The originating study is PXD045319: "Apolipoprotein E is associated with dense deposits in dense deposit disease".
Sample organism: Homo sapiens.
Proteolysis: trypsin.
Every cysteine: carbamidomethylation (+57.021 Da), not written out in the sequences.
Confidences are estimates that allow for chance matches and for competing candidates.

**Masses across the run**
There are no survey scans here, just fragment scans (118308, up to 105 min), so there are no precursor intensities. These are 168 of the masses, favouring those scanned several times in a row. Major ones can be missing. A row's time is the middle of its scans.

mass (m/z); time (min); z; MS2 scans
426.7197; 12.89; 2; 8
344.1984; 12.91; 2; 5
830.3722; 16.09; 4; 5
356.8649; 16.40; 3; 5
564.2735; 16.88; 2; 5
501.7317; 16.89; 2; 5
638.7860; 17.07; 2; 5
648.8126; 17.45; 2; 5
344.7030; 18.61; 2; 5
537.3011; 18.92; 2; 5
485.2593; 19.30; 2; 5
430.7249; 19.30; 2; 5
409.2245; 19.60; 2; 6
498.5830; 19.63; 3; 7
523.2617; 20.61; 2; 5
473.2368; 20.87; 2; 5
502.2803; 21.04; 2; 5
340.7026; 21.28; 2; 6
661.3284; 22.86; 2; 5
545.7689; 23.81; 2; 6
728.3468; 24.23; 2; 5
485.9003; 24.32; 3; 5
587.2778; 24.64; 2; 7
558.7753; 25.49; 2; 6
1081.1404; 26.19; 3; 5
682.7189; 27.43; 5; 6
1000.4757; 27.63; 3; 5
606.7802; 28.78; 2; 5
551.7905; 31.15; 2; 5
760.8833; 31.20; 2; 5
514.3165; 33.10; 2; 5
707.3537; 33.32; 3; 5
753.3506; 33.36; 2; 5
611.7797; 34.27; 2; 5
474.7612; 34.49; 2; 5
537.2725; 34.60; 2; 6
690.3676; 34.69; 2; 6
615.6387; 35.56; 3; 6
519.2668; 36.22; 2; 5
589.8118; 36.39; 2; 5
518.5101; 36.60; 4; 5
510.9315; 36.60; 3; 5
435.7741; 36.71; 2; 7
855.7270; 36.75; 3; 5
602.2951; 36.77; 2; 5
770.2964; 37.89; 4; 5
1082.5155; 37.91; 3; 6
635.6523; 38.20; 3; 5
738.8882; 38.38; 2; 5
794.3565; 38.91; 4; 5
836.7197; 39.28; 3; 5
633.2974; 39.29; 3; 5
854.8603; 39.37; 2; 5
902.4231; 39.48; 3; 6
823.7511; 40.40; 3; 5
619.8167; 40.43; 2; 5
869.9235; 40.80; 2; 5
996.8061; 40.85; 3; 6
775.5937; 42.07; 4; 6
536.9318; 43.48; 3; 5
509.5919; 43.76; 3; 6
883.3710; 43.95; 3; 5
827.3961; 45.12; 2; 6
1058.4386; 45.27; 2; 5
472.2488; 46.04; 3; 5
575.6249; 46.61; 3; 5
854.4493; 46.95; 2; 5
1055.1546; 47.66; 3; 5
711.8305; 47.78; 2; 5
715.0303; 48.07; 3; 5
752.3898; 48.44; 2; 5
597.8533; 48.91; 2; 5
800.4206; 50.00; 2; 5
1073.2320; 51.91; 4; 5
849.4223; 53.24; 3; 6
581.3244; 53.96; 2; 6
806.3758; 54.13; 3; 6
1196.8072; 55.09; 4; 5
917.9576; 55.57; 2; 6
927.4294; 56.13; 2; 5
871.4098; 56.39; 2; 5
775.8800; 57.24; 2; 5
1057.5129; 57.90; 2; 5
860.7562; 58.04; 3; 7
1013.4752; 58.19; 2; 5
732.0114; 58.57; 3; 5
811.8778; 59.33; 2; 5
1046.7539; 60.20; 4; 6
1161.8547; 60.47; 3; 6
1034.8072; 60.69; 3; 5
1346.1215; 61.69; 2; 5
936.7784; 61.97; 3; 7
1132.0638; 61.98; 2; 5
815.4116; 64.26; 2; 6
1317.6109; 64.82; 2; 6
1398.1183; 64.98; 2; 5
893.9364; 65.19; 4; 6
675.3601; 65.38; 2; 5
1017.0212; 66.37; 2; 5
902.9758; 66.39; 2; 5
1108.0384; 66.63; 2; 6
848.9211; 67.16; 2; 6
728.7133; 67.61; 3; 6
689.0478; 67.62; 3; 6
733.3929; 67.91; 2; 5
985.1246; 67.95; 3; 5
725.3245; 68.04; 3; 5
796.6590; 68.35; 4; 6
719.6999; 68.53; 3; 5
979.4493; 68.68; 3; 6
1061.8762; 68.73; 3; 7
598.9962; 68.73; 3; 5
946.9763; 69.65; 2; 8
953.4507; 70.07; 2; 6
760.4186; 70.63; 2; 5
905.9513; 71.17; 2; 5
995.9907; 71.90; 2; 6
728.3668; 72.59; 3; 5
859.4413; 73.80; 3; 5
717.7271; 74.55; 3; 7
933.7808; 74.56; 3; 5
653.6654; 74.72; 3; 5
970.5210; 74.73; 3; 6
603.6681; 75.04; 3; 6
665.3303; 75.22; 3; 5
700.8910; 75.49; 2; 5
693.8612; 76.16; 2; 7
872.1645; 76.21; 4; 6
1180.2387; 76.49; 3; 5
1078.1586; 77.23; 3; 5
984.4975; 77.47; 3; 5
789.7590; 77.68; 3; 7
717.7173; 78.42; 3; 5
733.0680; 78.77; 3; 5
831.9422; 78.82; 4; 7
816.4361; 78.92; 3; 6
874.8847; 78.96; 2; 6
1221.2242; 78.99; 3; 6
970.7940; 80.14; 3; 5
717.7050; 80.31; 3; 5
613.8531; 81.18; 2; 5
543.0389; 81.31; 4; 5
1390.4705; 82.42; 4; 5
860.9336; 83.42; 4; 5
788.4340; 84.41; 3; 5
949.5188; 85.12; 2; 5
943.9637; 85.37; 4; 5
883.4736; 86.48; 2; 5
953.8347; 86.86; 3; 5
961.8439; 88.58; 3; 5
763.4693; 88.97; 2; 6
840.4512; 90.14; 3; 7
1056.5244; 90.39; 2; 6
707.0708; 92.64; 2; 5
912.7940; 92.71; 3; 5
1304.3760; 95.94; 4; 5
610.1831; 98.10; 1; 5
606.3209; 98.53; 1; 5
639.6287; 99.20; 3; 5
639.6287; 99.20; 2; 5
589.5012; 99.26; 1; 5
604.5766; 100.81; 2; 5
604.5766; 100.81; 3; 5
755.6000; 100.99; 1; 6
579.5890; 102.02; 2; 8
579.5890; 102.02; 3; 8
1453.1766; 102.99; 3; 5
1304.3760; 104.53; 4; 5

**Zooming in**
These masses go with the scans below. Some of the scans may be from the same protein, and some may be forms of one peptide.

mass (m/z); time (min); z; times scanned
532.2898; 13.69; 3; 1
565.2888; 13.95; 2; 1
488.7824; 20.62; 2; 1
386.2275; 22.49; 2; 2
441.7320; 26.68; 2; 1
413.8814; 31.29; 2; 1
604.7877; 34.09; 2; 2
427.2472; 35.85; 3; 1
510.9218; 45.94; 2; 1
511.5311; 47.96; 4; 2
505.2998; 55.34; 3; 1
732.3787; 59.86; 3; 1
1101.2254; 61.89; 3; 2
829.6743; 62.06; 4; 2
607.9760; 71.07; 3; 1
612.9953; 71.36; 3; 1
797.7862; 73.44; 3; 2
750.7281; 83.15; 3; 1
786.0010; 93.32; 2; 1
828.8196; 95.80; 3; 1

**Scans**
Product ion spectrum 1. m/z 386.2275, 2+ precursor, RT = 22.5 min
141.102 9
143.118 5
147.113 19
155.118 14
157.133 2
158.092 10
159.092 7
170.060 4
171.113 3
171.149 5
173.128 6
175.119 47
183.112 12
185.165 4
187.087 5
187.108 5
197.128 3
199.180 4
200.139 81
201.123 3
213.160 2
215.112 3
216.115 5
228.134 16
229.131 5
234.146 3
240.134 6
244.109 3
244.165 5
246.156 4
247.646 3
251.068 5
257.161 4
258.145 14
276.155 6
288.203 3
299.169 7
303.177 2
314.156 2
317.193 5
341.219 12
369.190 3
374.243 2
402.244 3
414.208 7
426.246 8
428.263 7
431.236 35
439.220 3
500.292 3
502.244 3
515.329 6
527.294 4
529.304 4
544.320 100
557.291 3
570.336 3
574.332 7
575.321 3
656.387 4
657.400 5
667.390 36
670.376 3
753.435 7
Interpretation: NIINAAR
Reliability: 99%
Next best: -
Fragment ions: 158.092 (y1-NH3) | 175.119 (y1) | 200.139 (a2) | 228.134 (b2) | 229.131 (y2-NH3) | 246.156 (y2) | 299.169 (internal-INA) | 317.193 (y3) | 341.219 (b3) | 414.208 (y4-NH3) | 431.236 (y4) | 527.294 (y5-NH3) | 544.320 (y5) | 657.400 (y6)

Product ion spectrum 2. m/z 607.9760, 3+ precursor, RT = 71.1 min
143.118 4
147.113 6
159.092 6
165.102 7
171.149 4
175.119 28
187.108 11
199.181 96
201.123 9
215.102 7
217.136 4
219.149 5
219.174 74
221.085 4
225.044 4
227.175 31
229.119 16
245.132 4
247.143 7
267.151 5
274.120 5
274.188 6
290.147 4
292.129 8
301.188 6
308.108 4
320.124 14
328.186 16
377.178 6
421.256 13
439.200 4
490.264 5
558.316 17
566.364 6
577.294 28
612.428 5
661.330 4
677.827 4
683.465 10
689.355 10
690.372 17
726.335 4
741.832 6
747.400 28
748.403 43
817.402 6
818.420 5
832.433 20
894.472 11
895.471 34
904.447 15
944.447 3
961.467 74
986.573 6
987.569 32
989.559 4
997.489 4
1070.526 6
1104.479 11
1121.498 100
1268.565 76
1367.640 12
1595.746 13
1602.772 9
Interpretation: LILDVFCGSQMHFVR
Reliability: 99%
Next best: -
Fragment ions: 175.119 (y1) | 187.108 (internal-DV-CO) | 199.181 (a2) | 201.123 (internal-LD-CO) | 215.102 (internal-DV) | 219.149 (internal-VF-CO) | 227.175 (b2) | 229.119 (internal-LD) | 247.143 (internal-VF) | 274.188 (y2) | 308.108 (internal-FC) | 328.186 (internal-LDV) | 421.256 (y3) | 558.316 (y4) | 689.355 (y5) | 741.832 (y12++) | 904.447 (y7) | 944.447 (y8-NH3) | 961.467 (y8) | 1104.479 (y9-NH3) | 1121.498 (y9) | 1268.565 (y10) | 1367.640 (y11) | 1595.746 (y13)
Likely interfering peptide: DGFFGLSISDR, charge 2, m/z 607.30; its peaks: 290.147 (y2) | 320.124 (b3) | 377.178 (y3) | 490.264 (y4) | 577.294 (y5) | 747.400 (y7) | 894.472 (y8)

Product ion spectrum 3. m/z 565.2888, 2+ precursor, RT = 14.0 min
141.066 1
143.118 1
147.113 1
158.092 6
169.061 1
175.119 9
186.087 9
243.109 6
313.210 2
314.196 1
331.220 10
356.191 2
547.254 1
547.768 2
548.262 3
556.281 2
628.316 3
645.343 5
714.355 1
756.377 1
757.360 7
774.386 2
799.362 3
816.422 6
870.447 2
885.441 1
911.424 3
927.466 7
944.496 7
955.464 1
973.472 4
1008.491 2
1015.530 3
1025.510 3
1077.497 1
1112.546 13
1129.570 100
Interpretation: NAGIEAQDRR
Reliability: 99%
Next best: -
Fragment ions: 158.092 (a2) | 169.061 (b2-NH3) | 175.119 (y1) | 186.087 (b2) | 243.109 (b3) | 313.210 (y2-H2O) | 314.196 (y2-NH3) | 331.220 (y2) | 356.191 (b4) | 628.316 (y5-NH3) | 645.343 (y5) | 756.377 (y6-H2O) | 757.360 (y6-NH3) | 774.386 (y6) | 799.362 (b8) | 870.447 (y7-NH3) | 927.466 (y8-NH3) | 944.496 (y8) | 955.464 (b9) | 1015.530 (y9) | 1129.570 (p)

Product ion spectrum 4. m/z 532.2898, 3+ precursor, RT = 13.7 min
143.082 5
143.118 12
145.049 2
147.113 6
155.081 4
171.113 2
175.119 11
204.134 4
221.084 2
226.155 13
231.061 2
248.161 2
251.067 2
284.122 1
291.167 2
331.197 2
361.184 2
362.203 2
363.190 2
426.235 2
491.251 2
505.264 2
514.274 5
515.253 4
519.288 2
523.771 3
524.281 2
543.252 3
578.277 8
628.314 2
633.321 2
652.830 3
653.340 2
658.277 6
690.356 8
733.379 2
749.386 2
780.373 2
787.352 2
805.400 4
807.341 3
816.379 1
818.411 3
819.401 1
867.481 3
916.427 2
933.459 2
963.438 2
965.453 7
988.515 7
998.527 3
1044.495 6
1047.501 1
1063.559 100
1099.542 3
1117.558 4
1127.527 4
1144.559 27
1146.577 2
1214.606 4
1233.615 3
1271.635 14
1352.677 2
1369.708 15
Interpretation: PKPKPNQNLSEASGK
Reliability: 99%
Next best: -
Fragment ions: 147.113 (y1) | 204.134 (y2) | 226.155 (b2) | 291.167 (y3) | 362.203 (y4) | 491.251 (y5) | 515.253 (y10-H2O++) | 578.277 (y6) | 628.314 (y12-NH3++) | 805.400 (y8) | 933.459 (y9) | 1047.501 (y10) | 1127.527 (y11-NH3) | 1144.559 (y11) | 1352.677 (y13-NH3) | 1369.708 (y13)

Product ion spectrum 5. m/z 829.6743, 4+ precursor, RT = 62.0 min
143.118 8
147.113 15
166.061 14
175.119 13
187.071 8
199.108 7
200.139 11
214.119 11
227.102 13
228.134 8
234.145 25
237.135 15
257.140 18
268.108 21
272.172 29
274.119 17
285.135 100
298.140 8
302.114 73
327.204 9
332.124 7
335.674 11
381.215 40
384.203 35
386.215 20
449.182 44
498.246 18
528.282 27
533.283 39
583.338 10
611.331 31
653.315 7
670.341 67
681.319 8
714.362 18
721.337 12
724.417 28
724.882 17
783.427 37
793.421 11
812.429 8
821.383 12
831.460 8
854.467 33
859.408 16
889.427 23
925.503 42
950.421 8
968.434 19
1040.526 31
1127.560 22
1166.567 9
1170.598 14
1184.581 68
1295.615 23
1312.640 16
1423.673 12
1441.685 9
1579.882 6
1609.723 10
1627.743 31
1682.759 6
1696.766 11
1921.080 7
Interpretation: VHVSEEGTEPEAMLQVLGPK[+14.0157]PALPAGTEDTAK
Reliability: 15%
Next best: VHVSEEGTEPE[+14.0157]AMLQVLGPKPALPAGTEDTAK (confidence 10%)
Positional isomers that this scan does not fully resolve.
Fragment ions, taking the likeliest candidate: 147.113 (y1) | 200.139 (y2-H2O) | 237.135 (b2) | 681.319 (b6) | 721.337 (y7) | 783.427 (y23+++) | 821.383 (b8-H2O) | 831.460 (y17-NH3++) | 889.427 (y9) | 950.421 (b9-H2O) | 968.434 (b9) | 1170.598 (y12) | 1579.882 (y16)

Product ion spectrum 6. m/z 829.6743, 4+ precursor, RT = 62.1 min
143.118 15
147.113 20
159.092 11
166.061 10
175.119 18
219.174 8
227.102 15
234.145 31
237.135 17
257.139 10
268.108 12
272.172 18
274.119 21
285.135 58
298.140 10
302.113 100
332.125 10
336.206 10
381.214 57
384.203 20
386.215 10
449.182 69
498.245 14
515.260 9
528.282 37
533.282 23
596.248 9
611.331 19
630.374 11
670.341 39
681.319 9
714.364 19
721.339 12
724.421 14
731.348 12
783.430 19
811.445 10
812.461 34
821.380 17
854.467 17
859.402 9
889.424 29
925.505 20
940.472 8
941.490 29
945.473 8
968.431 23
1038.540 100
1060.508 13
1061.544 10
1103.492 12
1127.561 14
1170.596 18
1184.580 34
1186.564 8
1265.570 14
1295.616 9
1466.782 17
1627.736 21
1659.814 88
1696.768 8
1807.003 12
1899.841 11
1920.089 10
Interpretation: VHVSEEGTEPEAMLQVLGPK[+14.0157]PALPAGTEDTAK
Reliability: 35%
Next best: -
Fragment ions: 147.113 (y1) | 237.135 (b2) | 336.206 (b3) | 528.282 (y11-H2O++) | 681.319 (b6) | 721.339 (y7) | 783.430 (y23+++) | 821.380 (b8-H2O) | 889.424 (y9) | 968.431 (b9) | 1170.596 (y12) | 1265.570 (b12) | 1466.782 (y15) | 1807.003 (y18) | 1920.089 (y19)

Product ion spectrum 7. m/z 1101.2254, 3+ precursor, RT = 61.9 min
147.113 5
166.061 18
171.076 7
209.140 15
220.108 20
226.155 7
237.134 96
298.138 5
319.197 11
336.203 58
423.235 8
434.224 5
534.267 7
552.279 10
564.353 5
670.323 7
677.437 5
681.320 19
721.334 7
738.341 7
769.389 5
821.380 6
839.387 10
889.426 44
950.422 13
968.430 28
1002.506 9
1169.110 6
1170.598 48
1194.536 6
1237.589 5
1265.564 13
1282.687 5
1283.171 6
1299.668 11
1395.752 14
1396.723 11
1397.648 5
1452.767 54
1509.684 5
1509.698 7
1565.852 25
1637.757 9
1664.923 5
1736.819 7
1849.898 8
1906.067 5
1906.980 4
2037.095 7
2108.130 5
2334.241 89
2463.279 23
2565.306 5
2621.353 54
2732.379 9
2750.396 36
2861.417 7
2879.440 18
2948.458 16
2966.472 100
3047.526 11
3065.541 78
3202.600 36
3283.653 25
Interpretation: VHVSEEGTEPEAMLQVLGPKPALPAGTEDTAK
Reliability: 99%
Next best: -
Fragment ions: 147.113 (y1) | 209.140 (a2) | 226.155 (internal-PK) | 237.134 (b2) | 298.138 (internal-PEA) | 319.197 (y3) | 336.203 (b3) | 423.235 (b4) | 434.224 (y4) | 534.267 (b5-H2O) | 552.279 (b5) | 670.323 (internal-PEAMLQ) | 681.320 (b6) | 721.334 (y7) | 738.341 (b7) | 821.380 (b8-H2O) | 839.387 (b8) | 889.426 (y9) | 950.422 (b9-H2O) | 968.430 (b9) | 1002.506 (y10) | 1170.598 (y12) | 1194.536 (b11) | 1265.564 (b12) | 1395.752 (y14) | 1452.767 (y15) | 1509.684 (b14) | 1565.852 (y16) | 1637.757 (b15) | 1664.923 (y17) | 1736.819 (b16) | 1849.898 (b17) | 1906.067 (y19) | 2037.095 (y20) | 2108.130 (y21) | 2334.241 (y23) | 2463.279 (y24) | 2621.353 (y26) | 2732.379 (y27-H2O) | 2750.396 (y27) | 2861.417 (y28-H2O) | 2879.440 (y28) | 2948.458 (y29-H2O) | 2966.472 (y29) | 3047.526 (y30-H2O) | 3065.541 (y30) | 3202.600 (y31)

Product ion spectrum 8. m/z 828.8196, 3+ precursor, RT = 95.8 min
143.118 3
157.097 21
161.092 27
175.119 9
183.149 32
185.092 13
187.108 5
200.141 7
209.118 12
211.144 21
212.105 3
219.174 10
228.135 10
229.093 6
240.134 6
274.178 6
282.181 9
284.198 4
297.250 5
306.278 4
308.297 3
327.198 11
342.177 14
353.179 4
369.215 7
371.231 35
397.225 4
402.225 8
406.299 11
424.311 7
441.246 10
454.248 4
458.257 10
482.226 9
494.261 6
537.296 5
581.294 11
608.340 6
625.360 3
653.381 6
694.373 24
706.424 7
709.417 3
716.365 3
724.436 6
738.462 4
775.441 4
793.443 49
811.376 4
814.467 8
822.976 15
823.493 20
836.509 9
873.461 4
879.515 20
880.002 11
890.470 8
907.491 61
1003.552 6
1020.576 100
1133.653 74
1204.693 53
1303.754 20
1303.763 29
Interpretation: SPPAEVLVNIIAVLNNLVVASPIAA
Reliability: 99%
Next best: -
Fragment ions: 157.097 (a2) | 161.092 (y2) | 183.149 (internal-PI-CO) | 185.092 (b2) | 200.141 (internal-NI-CO) | 211.144 (internal-PI) | 228.135 (internal-NI) | 229.093 (internal-NN) | 274.178 (y3) | 282.181 (internal-PIA) | 284.198 (internal-IAV) | 342.177 (internal-LNN) | 353.179 (b4) | 369.215 (internal-ASPI) | 371.231 (y4) | 441.246 (internal-VLNN) | 458.257 (y5) | 482.226 (b5) | 494.261 (internal-PPAEV) | 581.294 (b6) | 694.373 (b7) | 709.417 (y8-H2O) | 775.441 (b8-H2O) | 793.443 (b8) | 890.470 (b9-NH3) | 907.491 (b9) | 1003.552 (b10-NH3) | 1020.576 (b10) | 1133.653 (b11) | 1204.693 (b12) | 1303.763 (b13)

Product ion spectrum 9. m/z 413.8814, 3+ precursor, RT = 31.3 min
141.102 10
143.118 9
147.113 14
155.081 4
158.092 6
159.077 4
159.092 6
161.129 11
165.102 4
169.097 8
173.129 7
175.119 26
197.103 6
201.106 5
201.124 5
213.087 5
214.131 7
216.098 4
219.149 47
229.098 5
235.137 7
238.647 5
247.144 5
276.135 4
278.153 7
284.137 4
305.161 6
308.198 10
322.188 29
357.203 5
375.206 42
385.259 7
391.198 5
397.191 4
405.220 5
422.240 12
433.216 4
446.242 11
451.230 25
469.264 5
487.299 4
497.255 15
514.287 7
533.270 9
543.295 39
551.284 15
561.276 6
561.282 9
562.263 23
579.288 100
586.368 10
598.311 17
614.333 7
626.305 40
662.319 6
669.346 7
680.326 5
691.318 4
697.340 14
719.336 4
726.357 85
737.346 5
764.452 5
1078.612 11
Interpretation: GRPWEAPAPMK
Reliability: 99%
Next best: -
Fragment ions: 147.113 (y1) | 159.092 (W immonium) | 197.103 (b2-NH3) | 214.131 (b2) | 278.153 (y2) | 375.206 (y3) | 397.191 (internal-PAPM) | 433.216 (b8++) | 446.242 (y4) | 469.264 (a4) | 497.255 (b4) | 543.295 (y5) | 598.311 (a5) | 614.333 (y6) | 626.305 (b5) | 669.346 (a6) | 697.340 (b6) | 726.357 (y7-NH3)

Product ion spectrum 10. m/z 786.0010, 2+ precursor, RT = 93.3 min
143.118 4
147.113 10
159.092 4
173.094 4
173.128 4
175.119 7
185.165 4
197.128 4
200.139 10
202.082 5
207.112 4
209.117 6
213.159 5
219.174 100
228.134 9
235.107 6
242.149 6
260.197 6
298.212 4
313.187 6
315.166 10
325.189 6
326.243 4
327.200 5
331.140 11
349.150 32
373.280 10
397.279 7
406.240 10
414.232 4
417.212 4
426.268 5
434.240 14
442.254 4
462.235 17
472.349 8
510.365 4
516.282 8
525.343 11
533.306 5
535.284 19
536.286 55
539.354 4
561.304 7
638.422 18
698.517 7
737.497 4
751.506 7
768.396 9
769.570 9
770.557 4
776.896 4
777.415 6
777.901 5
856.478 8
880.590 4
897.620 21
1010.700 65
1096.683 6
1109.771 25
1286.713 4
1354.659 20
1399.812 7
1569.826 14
Interpretation: FSNLVLQALLVLLK
Reliability: 99%
Next best: -
Fragment ions: 147.113 (y1) | 207.112 (a2) | 235.107 (b2) | 260.197 (y2) | 298.212 (internal-ALL) | 313.187 (internal-LQA) | 315.166 (internal-SNL) | 326.243 (internal-LVL) | 327.200 (internal-NLV) | 331.140 (b3-H2O) | 349.150 (b3) | 373.280 (y3) | 397.279 (internal-ALLV) | 414.232 (internal-SNLV) | 426.268 (internal-LQAL) | 434.240 (a4) | 462.235 (b4) | 472.349 (y4) | 533.306 (a5) | 561.304 (b5) | 698.517 (y6) | 880.590 (y8-NH3) | 897.620 (y8) | 1010.700 (y9) | 1109.771 (y10)

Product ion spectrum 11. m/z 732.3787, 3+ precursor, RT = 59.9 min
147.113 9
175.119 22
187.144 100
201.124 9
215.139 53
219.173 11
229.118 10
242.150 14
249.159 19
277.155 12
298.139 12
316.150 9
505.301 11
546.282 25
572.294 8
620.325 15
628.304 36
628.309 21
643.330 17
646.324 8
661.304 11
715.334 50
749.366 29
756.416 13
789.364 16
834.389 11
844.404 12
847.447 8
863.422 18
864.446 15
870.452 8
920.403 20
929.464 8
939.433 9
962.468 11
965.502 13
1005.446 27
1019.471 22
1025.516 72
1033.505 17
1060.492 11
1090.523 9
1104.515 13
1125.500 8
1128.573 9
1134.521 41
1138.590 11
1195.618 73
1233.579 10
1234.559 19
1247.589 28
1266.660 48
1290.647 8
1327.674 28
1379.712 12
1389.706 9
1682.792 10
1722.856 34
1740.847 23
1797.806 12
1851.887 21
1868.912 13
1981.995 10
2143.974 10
Interpretation: IYN[+0.9840]SIYIGSQDALIAHYPR
Reliability: 35%
Next best: IYNSIYIGSQDALIAHYPR isolated at M+1 (confidence 30%)
Fragment ions, taking the likeliest candidate: 175.119 (y1) | 249.159 (a2) | 277.155 (b2) | 572.294 (y4) | 643.330 (y5) | 756.416 (y6) | 1327.674 (y12)

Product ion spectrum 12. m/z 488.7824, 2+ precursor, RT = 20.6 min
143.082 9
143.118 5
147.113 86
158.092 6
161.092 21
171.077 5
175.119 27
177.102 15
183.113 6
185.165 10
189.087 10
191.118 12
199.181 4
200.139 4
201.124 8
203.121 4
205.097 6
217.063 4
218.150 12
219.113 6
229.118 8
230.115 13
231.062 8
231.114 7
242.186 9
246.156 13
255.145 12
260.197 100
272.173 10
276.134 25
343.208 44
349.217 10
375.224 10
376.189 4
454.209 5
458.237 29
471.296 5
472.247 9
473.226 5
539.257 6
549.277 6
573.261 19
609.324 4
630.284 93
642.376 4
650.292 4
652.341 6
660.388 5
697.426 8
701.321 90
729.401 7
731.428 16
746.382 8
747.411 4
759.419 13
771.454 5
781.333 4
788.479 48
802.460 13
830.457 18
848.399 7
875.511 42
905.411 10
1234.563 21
Interpretation: TSGFRPIAK
Reliability: 98%
Next best: -
Fragment ions: 147.113 (y1) | 161.092 (a2) | 171.077 (b2-H2O) | 189.087 (b2) | 200.139 (y2-H2O) | 201.124 (y2-NH3) | 218.150 (y2) | 549.277 (b5) | 759.419 (b7) | 771.454 (y7-NH3) | 788.479 (y7) | 802.460 (a8) | 830.457 (b8) | 875.511 (y8)

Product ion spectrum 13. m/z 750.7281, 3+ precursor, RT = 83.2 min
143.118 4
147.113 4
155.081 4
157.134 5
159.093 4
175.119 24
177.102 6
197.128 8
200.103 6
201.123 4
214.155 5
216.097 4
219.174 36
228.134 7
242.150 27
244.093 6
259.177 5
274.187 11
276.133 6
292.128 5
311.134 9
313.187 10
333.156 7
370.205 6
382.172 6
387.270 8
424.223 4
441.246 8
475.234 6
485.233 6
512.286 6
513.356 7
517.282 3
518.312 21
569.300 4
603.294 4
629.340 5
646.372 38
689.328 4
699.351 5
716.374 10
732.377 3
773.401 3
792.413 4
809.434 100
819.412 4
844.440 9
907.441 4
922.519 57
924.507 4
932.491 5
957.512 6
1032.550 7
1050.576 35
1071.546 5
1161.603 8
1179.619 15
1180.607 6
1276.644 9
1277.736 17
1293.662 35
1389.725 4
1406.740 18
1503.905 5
Interpretation: GALQAAGFQLNEQLYQMIVR
Reliability: 99%
Next best: -
Fragment ions: 175.119 (y1) | 200.103 (internal-QA) | 214.155 (a3) | 216.097 (internal-NE-CO) | 228.134 (internal-LN) | 242.150 (b3) | 244.093 (internal-NE) | 274.187 (y2) | 276.133 (internal-FQ) | 292.128 (internal-YQ) | 313.187 (internal-ALQ) | 333.156 (internal-GFQ) | 370.205 (b4) | 387.270 (y3) | 424.223 (b5-NH3) | 441.246 (b5) | 485.233 (internal-QLNE) | 512.286 (b6) | 517.282 (y8-NH3++) | 518.312 (y4) | 569.300 (b7) | 629.340 (y5-NH3) | 646.372 (y5) | 699.351 (b8-NH3) | 716.374 (b8) | 792.413 (y6-NH3) | 809.434 (y6) | 844.440 (b9) | 922.519 (y7) | 957.512 (b10) | 1050.576 (y8) | 1161.603 (y9-H2O) | 1179.619 (y9) | 1276.644 (y10-NH3) | 1293.662 (y10) | 1389.725 (y11-NH3) | 1406.740 (y11)

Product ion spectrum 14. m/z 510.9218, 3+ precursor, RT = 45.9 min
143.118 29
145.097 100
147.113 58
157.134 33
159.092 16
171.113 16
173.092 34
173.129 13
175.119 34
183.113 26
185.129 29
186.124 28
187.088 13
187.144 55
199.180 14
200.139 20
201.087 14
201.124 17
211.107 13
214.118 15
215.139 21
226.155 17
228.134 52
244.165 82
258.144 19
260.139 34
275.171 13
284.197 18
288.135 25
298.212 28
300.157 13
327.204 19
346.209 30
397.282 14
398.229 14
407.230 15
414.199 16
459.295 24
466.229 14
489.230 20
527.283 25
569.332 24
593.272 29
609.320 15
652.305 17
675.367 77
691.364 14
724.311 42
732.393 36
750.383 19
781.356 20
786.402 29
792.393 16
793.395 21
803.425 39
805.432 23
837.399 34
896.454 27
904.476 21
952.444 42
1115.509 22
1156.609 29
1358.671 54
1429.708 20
Interpretation: TASDFITK[+14.0157]MDYPK
Reliability: 75%
Next best: TASDFITKMD[+14.0157]YPK (confidence 5%)
Positional isomers that this scan does not fully resolve.
Fragment ions, taking the likeliest candidate: 145.097 (a2) | 147.113 (y1) | 173.092 (b2) | 226.155 (y2-H2O) | 244.165 (y2) | 407.230 (y3) | 896.454 (y7) | 1156.609 (y9) | 1358.671 (y11) | 1429.708 (y12)

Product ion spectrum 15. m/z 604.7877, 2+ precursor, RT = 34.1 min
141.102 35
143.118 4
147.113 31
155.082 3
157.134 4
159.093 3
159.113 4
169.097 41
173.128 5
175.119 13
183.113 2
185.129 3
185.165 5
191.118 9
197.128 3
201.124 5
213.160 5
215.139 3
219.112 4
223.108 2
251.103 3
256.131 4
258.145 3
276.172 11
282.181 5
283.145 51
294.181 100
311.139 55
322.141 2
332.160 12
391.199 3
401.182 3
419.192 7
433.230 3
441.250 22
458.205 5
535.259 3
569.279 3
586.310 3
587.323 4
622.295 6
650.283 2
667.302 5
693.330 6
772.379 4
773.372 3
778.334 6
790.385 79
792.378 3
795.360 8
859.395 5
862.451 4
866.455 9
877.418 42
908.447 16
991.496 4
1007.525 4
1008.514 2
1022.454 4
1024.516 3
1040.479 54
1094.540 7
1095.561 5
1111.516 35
Interpretation: PAYSPASWSSR
Reliability: 99%
Next best: -
Fragment ions: 141.102 (a2) | 159.093 (W immonium) | 169.097 (b2) | 175.119 (y1) | 223.108 (internal-YS-CO) | 251.103 (internal-YS) | 256.131 (internal-SPA) | 322.141 (internal-AYS) | 332.160 (b3) | 391.199 (a4) | 401.182 (b4-H2O) | 419.192 (b4) | 535.259 (y4) | 622.295 (y5) | 693.330 (y6) | 772.379 (y7-H2O) | 790.385 (y7) | 877.418 (y8) | 1040.479 (y9) | 1111.516 (y10)

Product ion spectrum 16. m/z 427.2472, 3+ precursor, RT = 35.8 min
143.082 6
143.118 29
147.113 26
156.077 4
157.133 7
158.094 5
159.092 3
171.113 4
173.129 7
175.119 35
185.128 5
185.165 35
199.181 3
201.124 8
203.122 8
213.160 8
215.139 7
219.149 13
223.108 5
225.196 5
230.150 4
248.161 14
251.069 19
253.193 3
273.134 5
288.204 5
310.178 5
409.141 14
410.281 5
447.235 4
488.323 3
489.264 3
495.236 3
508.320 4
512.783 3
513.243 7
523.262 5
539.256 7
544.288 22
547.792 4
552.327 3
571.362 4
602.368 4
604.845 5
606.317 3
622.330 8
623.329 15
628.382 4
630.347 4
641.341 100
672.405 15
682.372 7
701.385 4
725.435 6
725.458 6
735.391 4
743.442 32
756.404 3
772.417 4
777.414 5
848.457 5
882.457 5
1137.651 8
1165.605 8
Interpretation: AALK[+14.0157]TASDFITK
Reliability: 90%
Next best: -
Fragment ions: 143.082 (b2) | 147.113 (y1) | 230.150 (y2-H2O) | 248.161 (y2) | 508.320 (y4) | 512.783 (y9++) | 604.845 (y11++) | 606.317 (y5-NH3) | 623.329 (y5) | 772.417 (b8) | 882.457 (y8) | 1137.651 (y10)

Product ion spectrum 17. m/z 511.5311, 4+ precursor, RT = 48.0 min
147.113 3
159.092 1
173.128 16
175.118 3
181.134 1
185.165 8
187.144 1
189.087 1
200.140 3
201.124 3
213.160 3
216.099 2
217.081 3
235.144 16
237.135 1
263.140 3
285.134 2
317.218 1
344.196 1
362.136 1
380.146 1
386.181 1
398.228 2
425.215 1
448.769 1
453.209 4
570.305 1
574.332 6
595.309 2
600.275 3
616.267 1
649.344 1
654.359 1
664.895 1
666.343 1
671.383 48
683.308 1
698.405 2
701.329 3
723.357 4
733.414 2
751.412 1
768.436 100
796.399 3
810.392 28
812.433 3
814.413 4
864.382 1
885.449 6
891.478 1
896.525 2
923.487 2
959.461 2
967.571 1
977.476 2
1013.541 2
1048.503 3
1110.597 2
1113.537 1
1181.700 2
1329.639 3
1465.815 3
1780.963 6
Interpretation: VYSEVHFTLAKPPSVVNR
Reliability: 99%
Next best: -
Fragment ions: 175.118 (y1) | 189.087 (internal-SE-CO) | 200.140 (internal-AK) | 217.081 (internal-SE) | 235.144 (a2) | 237.135 (internal-VH) | 263.140 (b2) | 285.134 (internal-HF) | 362.136 (internal-YSE-H2O) | 380.146 (internal-YSE) | 386.181 (internal-HFT) | 448.769 (y8++) | 453.209 (internal-SEVH) | 574.332 (y5) | 654.359 (y6-NH3) | 664.895 (y12++) | 671.383 (y6) | 733.414 (y13++) | 751.412 (y7-NH3) | 768.436 (y7) | 896.525 (y8) | 967.571 (y9) | 1181.700 (y11) | 1465.815 (y13) | 1780.963 (y16)

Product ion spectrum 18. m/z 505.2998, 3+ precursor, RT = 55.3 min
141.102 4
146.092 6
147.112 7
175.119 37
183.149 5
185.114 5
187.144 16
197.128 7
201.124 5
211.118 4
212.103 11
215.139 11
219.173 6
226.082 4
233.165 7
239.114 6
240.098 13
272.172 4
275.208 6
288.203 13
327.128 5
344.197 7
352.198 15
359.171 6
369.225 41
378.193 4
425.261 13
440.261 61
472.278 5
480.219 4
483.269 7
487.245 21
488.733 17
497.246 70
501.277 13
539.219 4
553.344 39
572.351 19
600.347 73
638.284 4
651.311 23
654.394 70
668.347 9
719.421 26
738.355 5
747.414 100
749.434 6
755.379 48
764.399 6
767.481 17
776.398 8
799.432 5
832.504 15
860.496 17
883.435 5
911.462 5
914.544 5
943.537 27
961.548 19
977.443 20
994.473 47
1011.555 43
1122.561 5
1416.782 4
Interpretation: RVASSVFITLAPPR
Reliability: 99%
Next best: -
Fragment ions: 175.119 (y1) | 185.114 (y3++) | 187.144 (internal-IT-CO) | 197.128 (internal-IT-H2O) | 215.139 (internal-IT) | 272.172 (y2) | 352.198 (y3-NH3) | 369.225 (y3) | 440.261 (y4) | 483.269 (b5-H2O) | 501.277 (b5) | 553.344 (y5) | 572.351 (a6) | 600.347 (b6) | 654.394 (y6) | 719.421 (a7) | 747.414 (b7) | 767.481 (y7) | 832.504 (a8) | 860.496 (b8) | 914.544 (y8) | 943.537 (b9-H2O) | 961.548 (b9)

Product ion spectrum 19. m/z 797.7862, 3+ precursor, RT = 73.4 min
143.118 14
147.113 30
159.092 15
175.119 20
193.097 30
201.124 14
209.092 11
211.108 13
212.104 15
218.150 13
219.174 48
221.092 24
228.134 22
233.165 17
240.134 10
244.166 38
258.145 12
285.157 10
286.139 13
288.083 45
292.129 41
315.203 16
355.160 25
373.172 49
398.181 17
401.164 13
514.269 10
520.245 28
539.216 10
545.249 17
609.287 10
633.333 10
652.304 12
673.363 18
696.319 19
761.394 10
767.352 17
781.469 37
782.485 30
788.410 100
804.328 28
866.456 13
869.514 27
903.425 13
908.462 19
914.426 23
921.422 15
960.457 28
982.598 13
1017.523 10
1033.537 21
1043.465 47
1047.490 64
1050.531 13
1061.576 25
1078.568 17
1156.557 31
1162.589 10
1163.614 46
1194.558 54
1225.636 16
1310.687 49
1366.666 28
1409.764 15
Interpretation: [-17.0265]-QPPYQLRPSLFVLSPIKEPAK
Reliability: 99%
Next best: -
Fragment ions: 147.113 (y1) | 201.124 (y2-NH3) | 209.092 (b2) | 218.150 (y2) | 315.203 (y3) | 782.485 (y7) | 866.456 (b7) | 869.514 (y8) | 982.598 (y9) | 1050.531 (b9) | 1163.614 (b10) | 1310.687 (b11) | 1409.764 (b12)
Likely interfering peptide: GYAFIEFASFEDAK, charge 2, m/z 797.88; its peaks: 221.092 (b2) | 292.129 (b3) | 609.287 (y5) | 696.319 (y6) | 914.426 (y8) | 1043.465 (y9) | 1156.557 (y10)

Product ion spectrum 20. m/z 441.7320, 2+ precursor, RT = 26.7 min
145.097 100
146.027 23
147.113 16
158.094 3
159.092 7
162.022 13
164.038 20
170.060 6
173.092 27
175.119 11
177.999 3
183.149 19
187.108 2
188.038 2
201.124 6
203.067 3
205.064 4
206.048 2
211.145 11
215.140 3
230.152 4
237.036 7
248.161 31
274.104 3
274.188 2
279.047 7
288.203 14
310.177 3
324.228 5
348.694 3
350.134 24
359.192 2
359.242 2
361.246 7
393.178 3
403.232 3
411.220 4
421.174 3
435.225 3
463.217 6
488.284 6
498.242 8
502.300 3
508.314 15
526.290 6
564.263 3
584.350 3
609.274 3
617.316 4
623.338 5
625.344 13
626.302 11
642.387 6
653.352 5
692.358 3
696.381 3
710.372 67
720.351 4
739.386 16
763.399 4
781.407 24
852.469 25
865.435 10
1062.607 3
Against scan 16, the neutral mass is about 397.27 Da lighter. The peaks in common include scan 16's y1, y2, y4 and y5.
Interpretation: TASDFITK
Reliability: 99%
Next best: -
Fragment ions: 145.097 (a2) | 147.113 (y1) | 173.092 (b2) | 203.067 (internal-SD) | 215.140 (internal-IT) | 230.152 (y2-H2O) | 248.161 (y2) | 274.104 (internal-ASD) | 350.134 (internal-SDF) | 361.246 (y3) | 421.174 (internal-ASDF) | 463.217 (internal-SDFI) | 508.314 (y4) | 623.338 (y5) | 692.358 (y6-H2O) | 710.372 (y6) | 763.399 (y7-H2O) | 781.407 (y7)

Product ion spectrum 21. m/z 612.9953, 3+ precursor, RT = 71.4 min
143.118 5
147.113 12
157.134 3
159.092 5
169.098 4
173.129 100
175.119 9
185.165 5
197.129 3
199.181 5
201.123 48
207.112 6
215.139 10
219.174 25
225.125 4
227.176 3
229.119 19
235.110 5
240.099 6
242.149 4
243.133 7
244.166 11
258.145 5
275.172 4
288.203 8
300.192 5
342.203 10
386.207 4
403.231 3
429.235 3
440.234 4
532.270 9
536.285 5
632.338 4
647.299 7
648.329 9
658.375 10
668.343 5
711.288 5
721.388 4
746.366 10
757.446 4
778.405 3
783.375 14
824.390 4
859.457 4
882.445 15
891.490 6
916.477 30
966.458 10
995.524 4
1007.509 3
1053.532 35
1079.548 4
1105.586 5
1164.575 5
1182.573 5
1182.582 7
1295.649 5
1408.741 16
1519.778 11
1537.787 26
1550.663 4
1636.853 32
Interpretation: SLVEIIEHGLVDEQQK
Reliability: 99%
Next best: -
Fragment ions: 147.113 (y1) | 173.129 (a2) | 199.181 (internal-II-CO) | 201.123 (b2) | 215.139 (internal-EI-CO) | 225.125 (internal-EI-H2O) | 227.176 (internal-II) | 229.119 (internal-VE) | 243.133 (internal-EI) | 258.145 (y2-NH3) | 275.172 (y2) | 300.192 (b3) | 342.203 (internal-LVE) | 386.207 (y3-NH3) | 403.231 (y3) | 429.235 (b4) | 532.270 (y4) | 647.299 (y5) | 648.329 (y11++) | 746.366 (y6) | 859.457 (y7) | 916.477 (y8) | 1053.532 (y9) | 1164.575 (y10-H2O) | 1182.573 (y10) | 1295.649 (y11) | 1408.741 (y12) | 1519.778 (y13-H2O) | 1537.787 (y13) | 1636.853 (y14)
Likely interfering peptide: GLEHVTVDDLVAEITPK, charge 3, m/z 612.66; its peaks: 244.166 (y2) | 536.285 (b5) | 658.375 (y6) | 757.446 (y7) | 966.458 (b9)

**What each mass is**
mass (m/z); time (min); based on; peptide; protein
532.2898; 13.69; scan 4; PKPKPNQNLSEASGK; SYNPO (or a close relative)
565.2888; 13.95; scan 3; NAGIEAQDRR; SYNPO
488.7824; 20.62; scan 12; TSGFRPIAK; PKP3
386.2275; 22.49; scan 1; NIINAAR; SYNPO
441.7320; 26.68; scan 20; TASDFITK; GSN
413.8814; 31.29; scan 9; GRPWEAPAPMK; FBLIM1
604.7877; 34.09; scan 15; PAYSPASWSSR; PKP3
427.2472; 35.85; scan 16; AALK[+14.0157]TASDFITK; GSN
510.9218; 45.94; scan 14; TASDFITK[+14.0157]MDYPK (uncertain); GSN, if the peptide is right
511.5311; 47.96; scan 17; VYSEVHFTLAKPPSVVNR; SYNPO (or a close relative)
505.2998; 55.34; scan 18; RVASSVFITLAPPR; FBLIM1
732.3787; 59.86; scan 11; IYN[+0.9840]SIYIGSQDALIAHYPR (only a guess); SF3B1, if the peptide is right
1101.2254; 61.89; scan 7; VHVSEEGTEPEAMLQVLGPKPALPAGTEDTAK; GSN
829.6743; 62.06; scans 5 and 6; VHVSEEGTEPEAMLQVLGPK[+14.0157]PALPAGTEDTAK (only a guess); GSN, if the peptide is right
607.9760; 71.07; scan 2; LILDVFCGSQMHFVR; G6PD
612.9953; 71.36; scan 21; SLVEIIEHGLVDEQQK; SF3B1
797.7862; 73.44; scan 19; [-17.0265]-QPPYQLRPSLFVLSPIKEPAK; SYNPO (or a close relative)
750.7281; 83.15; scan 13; GALQAAGFQLNEQLYQMIVR; CAPNS2
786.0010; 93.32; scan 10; FSNLVLQALLVLLK; NSF
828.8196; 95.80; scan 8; SPPAEVLVNIIAVLNNLVVASPIAA; PKP3

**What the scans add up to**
- Scans 1, 3, 4, 17 and 19: 5 peptides of Isoform 2 of Synaptopodin (SYNPO, Q8N3V7-2). These scans cover residues 221-238, 465-479, 562-582, 670-679 and 760-766 of its 903 residues. 3 of the peptides could also come from a close relative.
- Scans 7, 16 and 20: 3 peptides of Gelsolin (GSN, P06396). These scans cover residues 258-289 and 357-368 of its 782 residues. Scans 5, 6 and 14 may belong here too.
- Scans 8, 12 and 15: 3 peptides of Plakophilin-3 (PKP3, Q9Y446). These scans cover residues 103-122 and 712-736 of its 797 residues.
- Scans 9 and 18: 2 peptides of Filamin-binding LIM protein 1 (FBLIM1, Q8WUP2). These scans cover residues 8-21 and 40-50 of its 373 residues.